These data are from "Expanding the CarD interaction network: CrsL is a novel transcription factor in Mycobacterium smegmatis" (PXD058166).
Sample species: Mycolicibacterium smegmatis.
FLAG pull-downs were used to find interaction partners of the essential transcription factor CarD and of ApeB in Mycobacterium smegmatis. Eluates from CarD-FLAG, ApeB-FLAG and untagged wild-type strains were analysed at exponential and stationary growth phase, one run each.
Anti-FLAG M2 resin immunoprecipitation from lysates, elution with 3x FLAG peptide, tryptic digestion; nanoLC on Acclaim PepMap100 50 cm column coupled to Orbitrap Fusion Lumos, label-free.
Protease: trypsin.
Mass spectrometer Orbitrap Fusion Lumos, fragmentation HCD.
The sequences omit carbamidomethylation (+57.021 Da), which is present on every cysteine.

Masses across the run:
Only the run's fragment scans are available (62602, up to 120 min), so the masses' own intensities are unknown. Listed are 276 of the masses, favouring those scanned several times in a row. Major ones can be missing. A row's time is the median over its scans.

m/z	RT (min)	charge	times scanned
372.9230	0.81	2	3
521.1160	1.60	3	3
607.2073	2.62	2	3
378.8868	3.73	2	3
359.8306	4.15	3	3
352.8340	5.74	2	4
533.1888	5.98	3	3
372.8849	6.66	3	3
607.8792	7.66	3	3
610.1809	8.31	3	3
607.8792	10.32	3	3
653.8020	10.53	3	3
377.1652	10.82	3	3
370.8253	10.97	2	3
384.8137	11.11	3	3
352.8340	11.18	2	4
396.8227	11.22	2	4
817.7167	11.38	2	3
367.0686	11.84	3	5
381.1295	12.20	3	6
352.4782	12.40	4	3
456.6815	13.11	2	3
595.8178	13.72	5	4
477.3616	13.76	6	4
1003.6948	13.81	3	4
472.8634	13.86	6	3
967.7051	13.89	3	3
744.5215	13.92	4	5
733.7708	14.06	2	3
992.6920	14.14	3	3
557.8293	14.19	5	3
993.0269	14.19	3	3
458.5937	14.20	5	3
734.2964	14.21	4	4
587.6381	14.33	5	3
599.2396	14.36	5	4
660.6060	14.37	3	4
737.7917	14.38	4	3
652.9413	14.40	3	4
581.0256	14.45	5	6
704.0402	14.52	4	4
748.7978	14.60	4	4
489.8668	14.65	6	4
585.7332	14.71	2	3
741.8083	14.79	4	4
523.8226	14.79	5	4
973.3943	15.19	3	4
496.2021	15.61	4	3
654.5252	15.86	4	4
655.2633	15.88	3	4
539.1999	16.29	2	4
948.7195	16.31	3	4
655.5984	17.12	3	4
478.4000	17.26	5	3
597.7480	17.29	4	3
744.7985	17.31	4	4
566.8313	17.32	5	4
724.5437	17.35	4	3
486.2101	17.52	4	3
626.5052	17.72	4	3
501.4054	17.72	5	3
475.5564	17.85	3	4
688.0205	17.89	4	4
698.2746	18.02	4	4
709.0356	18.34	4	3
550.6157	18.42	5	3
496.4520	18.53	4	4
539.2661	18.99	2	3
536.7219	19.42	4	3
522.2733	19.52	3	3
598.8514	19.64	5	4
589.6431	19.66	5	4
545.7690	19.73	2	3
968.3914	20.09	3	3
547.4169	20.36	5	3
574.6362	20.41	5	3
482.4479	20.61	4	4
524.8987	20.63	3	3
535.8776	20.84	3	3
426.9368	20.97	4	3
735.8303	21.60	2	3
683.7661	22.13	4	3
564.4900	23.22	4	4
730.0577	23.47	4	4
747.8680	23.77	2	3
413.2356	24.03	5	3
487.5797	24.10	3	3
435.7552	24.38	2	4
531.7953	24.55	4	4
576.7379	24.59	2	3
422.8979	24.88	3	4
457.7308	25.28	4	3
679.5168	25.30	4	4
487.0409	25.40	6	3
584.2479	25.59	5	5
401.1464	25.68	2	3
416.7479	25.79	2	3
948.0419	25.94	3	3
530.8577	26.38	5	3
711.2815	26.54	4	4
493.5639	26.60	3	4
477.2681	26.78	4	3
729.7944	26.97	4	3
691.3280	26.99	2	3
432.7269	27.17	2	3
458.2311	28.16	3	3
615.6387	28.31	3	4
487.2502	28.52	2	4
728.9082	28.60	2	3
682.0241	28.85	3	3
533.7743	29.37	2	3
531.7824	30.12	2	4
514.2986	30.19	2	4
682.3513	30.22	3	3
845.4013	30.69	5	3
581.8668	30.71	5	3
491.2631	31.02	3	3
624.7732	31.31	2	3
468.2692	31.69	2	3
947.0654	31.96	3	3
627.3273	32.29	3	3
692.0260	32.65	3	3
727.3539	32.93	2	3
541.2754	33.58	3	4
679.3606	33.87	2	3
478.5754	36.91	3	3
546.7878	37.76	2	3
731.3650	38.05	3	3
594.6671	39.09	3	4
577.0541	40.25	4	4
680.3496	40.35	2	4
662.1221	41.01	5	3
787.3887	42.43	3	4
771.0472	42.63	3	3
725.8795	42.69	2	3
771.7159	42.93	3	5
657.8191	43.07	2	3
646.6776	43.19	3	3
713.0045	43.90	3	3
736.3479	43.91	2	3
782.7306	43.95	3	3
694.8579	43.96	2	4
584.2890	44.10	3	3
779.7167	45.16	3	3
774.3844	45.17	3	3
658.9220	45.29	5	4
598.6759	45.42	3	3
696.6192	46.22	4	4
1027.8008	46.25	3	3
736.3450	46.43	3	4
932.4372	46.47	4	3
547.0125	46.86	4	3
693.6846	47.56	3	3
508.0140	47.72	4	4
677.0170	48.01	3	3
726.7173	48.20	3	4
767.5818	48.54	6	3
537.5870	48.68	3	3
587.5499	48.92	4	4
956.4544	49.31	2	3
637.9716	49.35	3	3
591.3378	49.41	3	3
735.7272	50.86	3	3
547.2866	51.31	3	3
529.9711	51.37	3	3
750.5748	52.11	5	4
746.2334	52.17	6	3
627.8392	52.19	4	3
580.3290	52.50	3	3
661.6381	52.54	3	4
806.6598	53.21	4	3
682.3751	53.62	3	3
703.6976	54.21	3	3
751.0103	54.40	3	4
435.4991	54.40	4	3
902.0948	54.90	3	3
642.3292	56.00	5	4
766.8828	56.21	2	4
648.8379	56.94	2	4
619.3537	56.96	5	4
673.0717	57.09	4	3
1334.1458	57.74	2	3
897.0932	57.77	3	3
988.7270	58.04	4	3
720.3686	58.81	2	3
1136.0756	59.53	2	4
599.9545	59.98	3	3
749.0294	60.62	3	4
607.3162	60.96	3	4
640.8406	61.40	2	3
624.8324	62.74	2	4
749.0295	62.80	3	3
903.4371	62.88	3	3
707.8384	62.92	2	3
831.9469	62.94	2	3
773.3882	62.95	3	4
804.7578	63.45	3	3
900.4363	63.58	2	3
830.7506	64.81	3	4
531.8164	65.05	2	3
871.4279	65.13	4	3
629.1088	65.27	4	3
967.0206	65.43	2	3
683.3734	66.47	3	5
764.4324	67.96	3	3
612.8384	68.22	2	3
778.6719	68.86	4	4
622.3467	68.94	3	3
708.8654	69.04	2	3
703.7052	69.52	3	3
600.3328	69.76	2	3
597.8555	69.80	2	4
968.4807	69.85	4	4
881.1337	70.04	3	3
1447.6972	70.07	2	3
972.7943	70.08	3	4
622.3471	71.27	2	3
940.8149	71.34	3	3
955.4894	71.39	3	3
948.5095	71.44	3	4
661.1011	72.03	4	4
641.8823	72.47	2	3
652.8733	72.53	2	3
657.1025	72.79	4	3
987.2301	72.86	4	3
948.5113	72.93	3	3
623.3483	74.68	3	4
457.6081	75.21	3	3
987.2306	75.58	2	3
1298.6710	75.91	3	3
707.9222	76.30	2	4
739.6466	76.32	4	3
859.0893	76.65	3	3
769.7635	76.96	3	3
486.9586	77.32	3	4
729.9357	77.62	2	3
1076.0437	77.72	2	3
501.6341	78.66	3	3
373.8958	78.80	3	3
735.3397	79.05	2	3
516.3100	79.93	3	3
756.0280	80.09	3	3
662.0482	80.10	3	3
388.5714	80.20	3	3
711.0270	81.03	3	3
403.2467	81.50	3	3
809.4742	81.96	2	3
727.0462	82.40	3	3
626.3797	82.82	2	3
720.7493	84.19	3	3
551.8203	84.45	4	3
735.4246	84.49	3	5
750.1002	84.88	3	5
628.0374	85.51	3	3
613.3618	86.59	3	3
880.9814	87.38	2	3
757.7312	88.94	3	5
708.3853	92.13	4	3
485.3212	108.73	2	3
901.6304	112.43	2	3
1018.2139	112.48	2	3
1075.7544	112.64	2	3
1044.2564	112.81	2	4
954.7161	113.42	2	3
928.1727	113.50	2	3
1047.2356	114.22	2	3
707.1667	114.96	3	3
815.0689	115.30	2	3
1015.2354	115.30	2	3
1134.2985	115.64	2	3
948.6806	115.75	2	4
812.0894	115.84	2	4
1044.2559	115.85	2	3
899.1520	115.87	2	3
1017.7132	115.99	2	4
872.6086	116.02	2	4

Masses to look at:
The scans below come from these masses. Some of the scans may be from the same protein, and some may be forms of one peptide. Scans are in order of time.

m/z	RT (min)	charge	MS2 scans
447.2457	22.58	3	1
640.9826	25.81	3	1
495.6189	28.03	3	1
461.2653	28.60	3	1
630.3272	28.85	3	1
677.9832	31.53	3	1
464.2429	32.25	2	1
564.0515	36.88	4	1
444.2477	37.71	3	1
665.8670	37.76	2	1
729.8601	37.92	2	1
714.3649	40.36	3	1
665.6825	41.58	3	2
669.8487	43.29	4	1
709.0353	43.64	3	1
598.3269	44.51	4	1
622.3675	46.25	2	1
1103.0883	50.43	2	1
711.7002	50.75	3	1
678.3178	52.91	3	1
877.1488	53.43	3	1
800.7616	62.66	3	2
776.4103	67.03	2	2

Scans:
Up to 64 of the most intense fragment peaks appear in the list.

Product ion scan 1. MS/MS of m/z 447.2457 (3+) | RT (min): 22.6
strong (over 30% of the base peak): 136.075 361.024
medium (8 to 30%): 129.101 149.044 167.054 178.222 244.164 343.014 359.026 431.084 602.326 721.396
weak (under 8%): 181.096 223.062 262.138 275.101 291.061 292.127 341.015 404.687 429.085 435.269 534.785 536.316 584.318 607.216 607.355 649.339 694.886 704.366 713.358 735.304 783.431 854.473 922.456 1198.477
Putative peptide: ATVDVAGHTVIEK (fairly high, 90%)
Fragment annotation: 129.10 y1-H2O, 244.16 a3, 584.32 y11^2+, 534.79 y10^2+, 783.43 y7, 854.47 y8

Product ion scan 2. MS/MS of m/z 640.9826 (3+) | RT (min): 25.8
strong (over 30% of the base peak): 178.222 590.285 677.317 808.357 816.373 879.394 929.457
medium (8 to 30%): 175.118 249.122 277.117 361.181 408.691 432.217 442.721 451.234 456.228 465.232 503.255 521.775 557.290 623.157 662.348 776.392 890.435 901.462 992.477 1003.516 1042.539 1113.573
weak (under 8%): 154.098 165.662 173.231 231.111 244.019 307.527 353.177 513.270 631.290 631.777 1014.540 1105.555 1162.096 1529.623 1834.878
Putative peptide: MRAQGSGQIIAMSSAAGER (high, 99%)
Fragment annotation: 879.39 y9, 677.32 y7, 816.37 b8, 929.46 b9, 808.36 y8, 590.29 y6, 992.48 y10, 465.23 b9^2+, 503.26 y5, 408.69 b8^2+, 432.22 y4, 901.46 a9, 361.18 y3, 521.78 b10^2+, 557.29 b11^2+, 175.12 y1, 1042.54 b10, 1113.57 b11, 456.23 b9-H2O^2+, 631.29 b6, 1105.56 y11, 1014.54 a10

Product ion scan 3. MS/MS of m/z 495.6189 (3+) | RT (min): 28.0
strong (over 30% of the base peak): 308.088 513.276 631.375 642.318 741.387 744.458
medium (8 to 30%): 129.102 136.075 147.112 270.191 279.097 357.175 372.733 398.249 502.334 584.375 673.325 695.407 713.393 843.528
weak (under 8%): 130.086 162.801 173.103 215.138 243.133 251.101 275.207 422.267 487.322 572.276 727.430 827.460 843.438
Putative peptide: RIQDEVLENLKK (high, 99%)
Fragment annotation: 642.32 b5, 744.46 y6, 741.39 b6, 513.28 b4, 631.38 y5, 129.10 y1-H2O, 398.25 b3, 372.73 y6^2+, 502.33 y4, 843.53 y7, 357.18 internal IQD, 147.11 y1, 713.39 a6, 270.19 b2, 275.21 y2, 422.27 y7^2+, 130.09 y1-NH3, 727.43 y6-NH3, 215.14 internal LE-CO, 243.13 internal LE

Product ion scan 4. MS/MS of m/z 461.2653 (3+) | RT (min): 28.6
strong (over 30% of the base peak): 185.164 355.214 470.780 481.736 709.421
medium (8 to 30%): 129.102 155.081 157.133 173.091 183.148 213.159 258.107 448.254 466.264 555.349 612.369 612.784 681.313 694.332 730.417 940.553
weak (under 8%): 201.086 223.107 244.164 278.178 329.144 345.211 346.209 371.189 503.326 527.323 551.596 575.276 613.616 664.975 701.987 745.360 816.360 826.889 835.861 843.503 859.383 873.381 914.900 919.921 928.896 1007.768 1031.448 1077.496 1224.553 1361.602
Putative peptide: AADALPIEQVAKR (fairly high, 90%)
Fragment annotation: 470.78 y8^2+, 940.55 y8, 258.11 b3, 730.42 y6, 843.50 y7, 329.14 b4, 527.32 y9^2+

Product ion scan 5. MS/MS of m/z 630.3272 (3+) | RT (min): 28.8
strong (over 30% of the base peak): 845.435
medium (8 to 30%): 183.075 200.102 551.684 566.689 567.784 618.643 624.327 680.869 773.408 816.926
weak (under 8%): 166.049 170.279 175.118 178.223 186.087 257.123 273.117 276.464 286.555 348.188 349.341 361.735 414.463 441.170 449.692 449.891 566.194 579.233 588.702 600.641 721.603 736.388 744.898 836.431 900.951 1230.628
Putative peptide: AQGSGQIIAMSSAAGERVR (fairly high, 90%)
Fragment annotation: 845.44 y17^2+, 624.33 y12^2+, 200.10 b2, 773.41 y15^2+, 816.93 y16^2+, 680.87 y13^2+, 567.78 y11^2+, 183.08 b2-NH3, 900.95 y18-NH3^2+, 836.43 y17-H2O^2+, 744.90 y14^2+, 736.39 y14-NH3^2+, 257.12 b3, 1230.63 y12-NH3, 175.12 y1, 273.12 internal QGS, 186.09 internal QG

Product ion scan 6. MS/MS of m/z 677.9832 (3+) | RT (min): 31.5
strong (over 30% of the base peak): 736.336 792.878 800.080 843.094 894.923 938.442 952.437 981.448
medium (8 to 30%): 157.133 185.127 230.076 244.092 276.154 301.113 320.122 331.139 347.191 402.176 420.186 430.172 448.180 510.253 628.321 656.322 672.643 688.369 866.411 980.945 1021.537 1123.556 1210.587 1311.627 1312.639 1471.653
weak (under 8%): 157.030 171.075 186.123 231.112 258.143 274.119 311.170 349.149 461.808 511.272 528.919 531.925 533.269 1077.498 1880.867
Putative peptide: AGDGFICTSGKGEELYAEK (high, 99%)
Fragment annotation: 792.88 y14^2+, 736.34 y13^2+, 894.92 y16^2+, 952.44 y17^2+, 981.45 y18^2+ 13C, 938.44 y8, 866.41 y15^2+, 980.95 y18^2+, 347.19 y3, 656.32 y12^2+, 420.19 a5, 1210.59 y11, 301.11 b4, 244.09 b3, 320.12 internal DGF, 448.18 b5, 1123.56 y10, 510.25 y4, 1312.64 y12 13C, 1471.65 y13, 276.15 y2, 230.08 internal GDG, 1311.63 y12, 430.17 b5-H2O, 274.12 internal IC, 258.14 y2-H2O, 186.12 internal GK

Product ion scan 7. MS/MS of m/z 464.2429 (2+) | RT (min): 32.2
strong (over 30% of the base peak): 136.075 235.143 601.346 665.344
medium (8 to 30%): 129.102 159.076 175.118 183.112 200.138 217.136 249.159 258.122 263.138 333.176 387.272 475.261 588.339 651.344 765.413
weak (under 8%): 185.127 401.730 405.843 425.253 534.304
Putative peptide: YVMM[Oxidation]VLR (fairly high, 95%)
Fragment annotation: 136.08 Y immonium, 235.14 a2, 665.34 y5, 601.35 y5-CH4SO, 175.12 y1, 387.27 y3, 333.18 y5^2+, 263.14 b2, 534.30 y4

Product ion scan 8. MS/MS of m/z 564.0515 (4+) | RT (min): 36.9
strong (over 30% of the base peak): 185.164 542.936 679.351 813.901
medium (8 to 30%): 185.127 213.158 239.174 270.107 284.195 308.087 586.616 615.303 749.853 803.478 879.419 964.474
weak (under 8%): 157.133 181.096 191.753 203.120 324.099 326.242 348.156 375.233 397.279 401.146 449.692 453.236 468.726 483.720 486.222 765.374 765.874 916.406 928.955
Putative peptide: IVLAVMPGDPGRDAAVEQMRK (fairly high, 90%)
Fragment annotation: 813.90 y15^2+, 679.35 y12^2+, 542.94 y15^3+, 185.16 a2, 213.16 b2, 284.20 internal VLA, 879.42 y16^2+, 586.62 y16^3+, 185.13 internal LA, 964.47 y18^2+, 270.11 internal PGD, 928.96 y17^2+, 765.87 y14^2+ 13C, 157.13 internal LA-CO, 326.24 b3, 765.37 y14^2+, 453.24 y12^3+, 397.28 b4, 401.15 internal MPGD

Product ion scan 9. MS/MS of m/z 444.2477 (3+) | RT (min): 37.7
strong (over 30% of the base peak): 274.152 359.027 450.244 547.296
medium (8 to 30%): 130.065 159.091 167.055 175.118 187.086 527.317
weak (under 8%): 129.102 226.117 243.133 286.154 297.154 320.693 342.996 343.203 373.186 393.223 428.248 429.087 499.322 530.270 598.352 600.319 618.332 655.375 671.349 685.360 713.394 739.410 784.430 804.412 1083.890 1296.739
Putative peptide: GKELVWAPGAFR (high, 99%)
Fragment annotation: 547.30 y5, 274.15 y5^2+, 450.24 y4, 159.09 W immonium, 175.12 y1, 527.32 b5, 618.33 y6, 226.12 internal APG, 393.22 y3, 428.25 b4, 713.39 b6, 499.32 a5, 530.27 y5-NH3, 243.13 internal EL, 297.15 b3-H2O, 784.43 b7, 373.19 internal PGAF, 286.15 internal VW, 804.41 y7

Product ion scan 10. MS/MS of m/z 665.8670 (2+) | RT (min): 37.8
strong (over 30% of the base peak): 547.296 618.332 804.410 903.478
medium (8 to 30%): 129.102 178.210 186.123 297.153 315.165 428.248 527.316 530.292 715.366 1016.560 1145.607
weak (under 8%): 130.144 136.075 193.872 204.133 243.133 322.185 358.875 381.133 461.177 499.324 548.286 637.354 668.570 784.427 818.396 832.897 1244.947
Same neutral mass as scan 9, in a different charge state and at about the same time. Recurring here: scan 9's b4, b5, b7, y5, y6 and y7.
Putative peptide: GKELVWAPGAFR (high, 99%)
Fragment annotation: 804.41 y7, 547.30 y5, 903.48 y8, 618.33 y6, 186.12 b2, 1016.56 y9, 428.25 b4, 527.32 b5, 1145.61 y10, 297.15 b3-H2O, 315.17 b3, 243.13 internal EL, 784.43 b7, 322.19 y2, 499.32 a5, 637.35 y11^2+

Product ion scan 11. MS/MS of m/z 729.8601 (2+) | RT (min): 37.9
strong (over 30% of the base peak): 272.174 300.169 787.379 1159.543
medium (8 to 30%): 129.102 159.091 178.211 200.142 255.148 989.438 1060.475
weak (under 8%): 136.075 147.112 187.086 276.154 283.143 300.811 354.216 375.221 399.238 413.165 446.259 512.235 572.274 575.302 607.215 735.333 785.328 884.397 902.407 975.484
Putative peptide: WIVASDPDEAVEK (high, 99%)
Fragment annotation: 272.17 a2, 300.17 b2, 787.38 y7, 1159.54 y11, 1060.48 y10, 989.44 y9, 159.09 W immonium, 129.10 y1-H2O, 399.24 b3, 575.30 y5, 512.24 internal PDEAV, 413.17 internal PDEA, 446.26 y4, 147.11 y1, 276.15 y2, 902.41 y8, 884.40 y8-H2O, 375.22 y3

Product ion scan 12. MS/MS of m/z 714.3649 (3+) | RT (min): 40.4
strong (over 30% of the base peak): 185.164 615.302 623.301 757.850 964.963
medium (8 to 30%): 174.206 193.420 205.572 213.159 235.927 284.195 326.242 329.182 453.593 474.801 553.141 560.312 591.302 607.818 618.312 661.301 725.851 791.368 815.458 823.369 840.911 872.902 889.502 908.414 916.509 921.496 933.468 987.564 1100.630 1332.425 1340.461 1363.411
Against scan 8, this peptide measures about 112.10 Da lighter. Shared peaks include scan 8's b2 and b3. Moved by the same mass, divided by the ion's charge: scan 8's y12^2+ to 623.30 (y11^2+ here), y15^2+ to 757.85 (y14^2+ here), y16^2+ to 823.37 (y15^2+ here), y17^2+ to 872.90 (y16^2+ here), y18^2+ to 908.41 (y17^2+ here).
Putative peptide: IVLAVMPGDPGRDAAVEQM[Oxidation]R (fairly high, 90%)
Fragment annotation: 623.30 y11^2+, 757.85 y14^2+, 185.16 a2, 964.96 y18^2+, 213.16 b2, 872.90 y16^2+, 823.37 y15^2+, 725.85 y14-CH4SO^2+, 591.30 y11-CH4SO^2+, 791.37 y15-CH4SO^2+, 908.41 y17^2+, 284.20 internal VLA, 326.24 b3

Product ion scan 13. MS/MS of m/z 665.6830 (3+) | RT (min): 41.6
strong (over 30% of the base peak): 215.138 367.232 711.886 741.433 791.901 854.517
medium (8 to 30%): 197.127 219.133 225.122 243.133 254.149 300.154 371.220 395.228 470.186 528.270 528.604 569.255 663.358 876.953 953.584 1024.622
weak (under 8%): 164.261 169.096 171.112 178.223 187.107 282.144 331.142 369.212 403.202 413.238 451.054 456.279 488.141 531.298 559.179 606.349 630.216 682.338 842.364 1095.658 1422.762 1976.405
Putative peptide: no reliable match

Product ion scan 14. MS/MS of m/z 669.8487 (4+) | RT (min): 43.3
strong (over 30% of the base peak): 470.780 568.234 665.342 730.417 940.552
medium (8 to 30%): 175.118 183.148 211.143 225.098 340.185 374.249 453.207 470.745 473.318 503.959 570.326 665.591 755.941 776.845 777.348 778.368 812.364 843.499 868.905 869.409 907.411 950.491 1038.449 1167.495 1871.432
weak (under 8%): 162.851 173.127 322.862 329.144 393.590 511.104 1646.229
Relative to scan 4, the neutral mass is about 1294.59 Da heavier. Recurring here: scan 4's y6, y7, y8 and y8^2+.
Putative peptide: HSIDDPIEMEKAADALPIEQVAKR (high, 99%)
Fragment annotation: 470.78 y8^2+, 940.55 y8, 730.42 y6, 568.23 b5, 665.34 p-H2O^4+, 869.41 b16^2+ 13C, 812.36 b15^2+, 907.41 b8, 868.91 b16^2+, 665.59 p-NH3^4+, 778.37 b7, 843.50 y7, 1167.50 b10, 777.35 b14^2+ 13C, 225.10 b2, 183.15 internal PI-CO, 374.25 y3, 776.85 b14^2+, 473.32 y4, 1038.45 b9, 453.21 b4, 175.12 y1, 340.19 internal PIE, 503.96 y14^3+, 211.14 internal PI, 329.14 internal AADA

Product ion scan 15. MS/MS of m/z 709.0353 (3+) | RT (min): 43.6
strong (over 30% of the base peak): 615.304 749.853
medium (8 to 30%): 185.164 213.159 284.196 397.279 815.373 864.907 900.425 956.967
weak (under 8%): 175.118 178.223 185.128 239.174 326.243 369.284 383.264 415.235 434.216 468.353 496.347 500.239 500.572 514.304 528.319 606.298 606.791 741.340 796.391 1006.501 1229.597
Compared with scan 12, the neutral mass is about 15.99 Da lighter. Recurring here: scan 12's b2 and b3. Shifted by that mass, divided by the ion's charge: that scan's y11^2+ to 615.30, y14^2+ to 749.85, y15^2+ to 815.37, y16^2+ to 864.91, y17^2+ to 900.43.
Putative peptide: IVLAVMPGDPGRDAAVEQMR (fairly high, 90%)
Fragment annotation: 615.30 y11^2+, 749.85 y14^2+, 956.97 y18^2+, 815.37 y15^2+, 864.91 y16^2+, 900.43 y17^2+, 185.16 a2, 213.16 b2, 284.20 internal VLA, 397.28 b4, 326.24 b3, 383.26 internal VLAV, 496.35 b5, 185.13 internal LA, 741.34 y14-NH3^2+, 434.22 y3, 415.24 internal LAVM, 369.28 a4, 606.79 y11-NH3^2+, 1006.50 y19^2+, 1229.60 y11, 175.12 y1, 606.30 y11-H2O^2+, 468.35 a5

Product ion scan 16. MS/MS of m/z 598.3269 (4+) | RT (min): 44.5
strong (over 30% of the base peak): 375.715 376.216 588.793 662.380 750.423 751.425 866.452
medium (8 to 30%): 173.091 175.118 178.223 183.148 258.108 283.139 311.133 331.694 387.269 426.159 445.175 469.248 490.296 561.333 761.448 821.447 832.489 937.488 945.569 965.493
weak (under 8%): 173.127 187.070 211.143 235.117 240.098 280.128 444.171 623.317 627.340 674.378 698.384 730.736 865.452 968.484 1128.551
Putative peptide: EAPLTVDKEYVAELAVTASAKGK (fairly high, 90%)
Fragment annotation: 662.38 y7, 761.45 y8, 561.33 y6, 832.49 y9, 490.30 y5, 965.49 b9-H2O, 173.09 a2, 945.57 y10, 331.69 y7^2+, 730.74 y21^3+, 1128.55 b10-H2O, 623.32 b11^2+, 698.38 y20^3+, 280.13 b3-H2O

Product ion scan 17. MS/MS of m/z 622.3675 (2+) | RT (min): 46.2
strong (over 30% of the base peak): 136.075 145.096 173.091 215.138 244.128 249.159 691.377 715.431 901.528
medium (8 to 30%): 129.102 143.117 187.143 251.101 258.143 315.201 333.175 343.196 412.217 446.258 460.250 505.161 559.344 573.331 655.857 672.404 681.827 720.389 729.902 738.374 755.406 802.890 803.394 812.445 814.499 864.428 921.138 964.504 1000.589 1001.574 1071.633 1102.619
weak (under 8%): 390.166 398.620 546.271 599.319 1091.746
Putative peptide: TAAVSVGVLLGEK (high, 99%)
Fragment annotation: 901.53 y9, 244.13 b3, 173.09 b2, 715.43 y7, 145.10 a2, 814.50 y8, 1000.59 y10, 1071.63 y11, 446.26 y4, 129.10 y1-H2O, 315.20 a4, 333.18 y3, 412.22 b5-H2O, 559.34 y5, 343.20 b4, 258.14 y2-H2O

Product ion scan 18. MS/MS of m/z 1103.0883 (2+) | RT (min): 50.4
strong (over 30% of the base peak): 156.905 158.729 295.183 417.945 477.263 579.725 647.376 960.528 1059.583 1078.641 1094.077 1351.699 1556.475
Putative peptide: EAPLTVDKEYVAELAVTASAK (fairly high, 90%)
Fragment annotation: 477.26 y5, 1094.08 p-H2O^2+, 960.53 y10, 1351.70 y13

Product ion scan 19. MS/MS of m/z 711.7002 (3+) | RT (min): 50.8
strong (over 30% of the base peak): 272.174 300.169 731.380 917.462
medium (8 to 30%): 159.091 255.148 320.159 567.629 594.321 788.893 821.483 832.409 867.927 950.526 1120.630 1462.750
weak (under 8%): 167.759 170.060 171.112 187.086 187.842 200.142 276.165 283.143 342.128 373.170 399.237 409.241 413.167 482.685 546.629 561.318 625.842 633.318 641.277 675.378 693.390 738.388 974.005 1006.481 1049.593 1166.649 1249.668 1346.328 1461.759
Compared with scan 11, this peptide measures about 674.37 Da heavier. Shared peaks include that scan's b2 and b3. Moved by the same mass: scan 11's y1 to 821.48 (y7 here), y2 to 950.53 (y8 here), y3 to 1049.59 (y9 here), y4 to 1120.63 (y10 here), y5 to 1249.67 (y11 here).
Putative peptide: WIVASDPDEAVEKVGQYVK (high, 99%)
Fragment annotation: 272.17 a2, 731.38 y13^2+, 917.46 y17^2+, 300.17 b2, 867.93 y16^2+, 950.53 y8, 832.41 y15^2+, 159.09 W immonium, 821.48 y7, 594.32 y5, 1120.63 y10, 1462.75 y13 13C, 788.89 y14^2+, 1049.59 y9, 693.39 y6, 974.01 y18^2+, 413.17 internal PDEA, 1461.76 y13, 342.13 internal PDE, 171.11 internal VA, 409.24 y3, 399.24 b3, 1249.67 y11, 641.28 internal PDEAVE, 373.17 internal VASD

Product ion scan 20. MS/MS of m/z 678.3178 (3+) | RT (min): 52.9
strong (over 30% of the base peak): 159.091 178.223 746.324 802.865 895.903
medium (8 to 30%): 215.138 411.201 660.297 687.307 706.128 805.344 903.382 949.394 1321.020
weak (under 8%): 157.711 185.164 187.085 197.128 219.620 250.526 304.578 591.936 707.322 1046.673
Putative peptide: ELWLGDRVDFDGEYYR (fairly high, 90%)
Fragment annotation: 746.32 y12^2+, 802.87 y13^2+, 895.90 y14^2+, 159.09 W immonium, 660.30 y10^2+, 687.31 y5, 411.20 b3-H2O, 215.14 a2, 949.39 y7

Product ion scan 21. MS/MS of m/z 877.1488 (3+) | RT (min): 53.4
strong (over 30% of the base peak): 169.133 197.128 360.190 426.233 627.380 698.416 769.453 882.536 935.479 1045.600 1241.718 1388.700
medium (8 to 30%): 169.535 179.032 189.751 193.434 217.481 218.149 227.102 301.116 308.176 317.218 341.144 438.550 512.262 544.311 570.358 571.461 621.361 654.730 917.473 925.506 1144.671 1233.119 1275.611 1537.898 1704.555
Putative peptide: TKGASIYDVPEGGIPVYIAAGGPVVAK (fairly high, 90%)
Fragment annotation: 769.45 y9, 1241.72 y13, 627.38 y7, 1045.60 y11, 360.19 internal PVY, 698.42 y8, 169.13 internal VP-CO, 197.13 internal VP, 935.48 b9, 882.54 y10, 1388.70 b14, 1275.61 b13, 621.36 y13^2+, 570.36 y6, 544.31 internal PVYIA, 917.47 b9-H2O, 227.10 internal PE, 341.14 internal PEGG, 1144.67 y12, 218.15 y2, 317.22 y3

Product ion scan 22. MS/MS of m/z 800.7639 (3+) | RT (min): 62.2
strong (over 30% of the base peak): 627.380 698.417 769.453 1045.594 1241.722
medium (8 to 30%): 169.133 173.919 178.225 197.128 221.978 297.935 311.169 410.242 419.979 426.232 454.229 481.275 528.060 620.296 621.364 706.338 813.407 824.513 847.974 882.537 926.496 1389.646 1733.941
Compared with scan 21, this peptide measures about 229.15 Da lighter. Shared peaks include that scan's y7, y8, y9, y10, y11, y13 and y13^2+. Moved by the same mass: scan 21's b9 to 706.34 (b7 here).
Putative peptide: GASIYDVPEGGIPVYIAAGGPVVAK (fairly high, 90%)
Fragment annotation: 769.45 y9, 627.38 y7, 698.42 y8, 1241.72 y13, 1045.59 y11, 706.34 b7, 454.23 internal PEGGI, 847.97 y18^2+, 882.54 y10, 621.36 y13^2+, 197.13 internal VP, 311.17 b4-H2O, 169.13 internal VP-CO

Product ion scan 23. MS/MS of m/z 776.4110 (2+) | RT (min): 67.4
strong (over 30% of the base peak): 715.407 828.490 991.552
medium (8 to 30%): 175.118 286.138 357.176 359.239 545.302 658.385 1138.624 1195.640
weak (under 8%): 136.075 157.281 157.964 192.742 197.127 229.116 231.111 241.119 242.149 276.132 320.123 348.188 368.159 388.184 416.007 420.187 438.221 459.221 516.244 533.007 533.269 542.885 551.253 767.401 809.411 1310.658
Putative peptide: AGLDGFYLGLGEALR (high, 99%)
Fragment annotation: 715.41 y7, 991.55 y9, 828.49 y8, 545.30 y5, 1195.64 y11, 357.18 b4, 1138.62 y10, 286.14 internal GLD, 658.39 y6, 175.12 y1, 359.24 y3, 320.12 internal DGF, 767.40 p-H2O^2+, 242.15 b3, 1310.66 y12, 368.16 internal GFY, 229.12 internal LD, 136.08 Y immonium

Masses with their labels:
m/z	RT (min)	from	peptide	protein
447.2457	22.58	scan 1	ATVDVAGHTVIEK	KanY protein (I7FUI2)
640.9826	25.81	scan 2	MRAQGSGQIIAMSSAAGER	dprE2
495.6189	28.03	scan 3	RIQDEVLENLKK	KanY protein (I7FUI2)
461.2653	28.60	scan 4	AADALPIEQVAKR	fgd
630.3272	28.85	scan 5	AQGSGQIIAMSSAAGERVR	dprE2
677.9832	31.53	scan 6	AGDGFICTSGKGEELYAEK	fgd
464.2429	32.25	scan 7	YVMM[Oxidation]VLR	dprE2
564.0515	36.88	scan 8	IVLAVMPGDPGRDAAVEQMRK	dprE2
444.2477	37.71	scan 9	GKELVWAPGAFR	dprE2
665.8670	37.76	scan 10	GKELVWAPGAFR	dprE2
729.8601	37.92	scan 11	WIVASDPDEAVEK	fgd
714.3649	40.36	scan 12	IVLAVMPGDPGRDAAVEQM[Oxidation]R	dprE2
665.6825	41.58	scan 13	not assigned	-
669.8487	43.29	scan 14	HSIDDPIEMEKAADALPIEQVAKR	fgd
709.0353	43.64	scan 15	IVLAVMPGDPGRDAAVEQMR	dprE2
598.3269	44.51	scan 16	EAPLTVDKEYVAELAVTASAKGK	dprE2
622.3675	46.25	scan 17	TAAVSVGVLLGEK	dprE2
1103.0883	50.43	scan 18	EAPLTVDKEYVAELAVTASAK	dprE2
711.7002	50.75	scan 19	WIVASDPDEAVEKVGQYVK	fgd
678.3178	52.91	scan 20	ELWLGDRVDFDGEYYR	fgd
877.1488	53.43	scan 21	TKGASIYDVPEGGIPVYIAAGGPVVAK	fgd
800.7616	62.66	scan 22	GASIYDVPEGGIPVYIAAGGPVVAK	fgd
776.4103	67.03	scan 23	AGLDGFYLGLGEALR	dprE2

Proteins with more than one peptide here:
- Scans 1 and 3: 2 peptides of KanY protein (MSMEI_6117, I7FUI2). These scans cover residues 70-82 and 130-141 of its 145 residues.
- Scans 2, 5, 7, 8, 9, 10, 12, 15, 16, 17, 18 and 23: 10 peptides of Decaprenylphosphoryl-2-keto-beta-D-erythro-pentose reductase (dprE2, A0R610). These scans cover residues 37-57, 121-154, 165-179 and 203-242 of its 254 residues.
- Scans 4, 6, 11, 14, 19, 20, 21 and 22: 8 peptides of F420-dependent glucose-6-phosphate dehydrogenase (fgd, A0QQJ4). These scans cover residues 141-183, 188-206 and 260-302 of its 336 residues.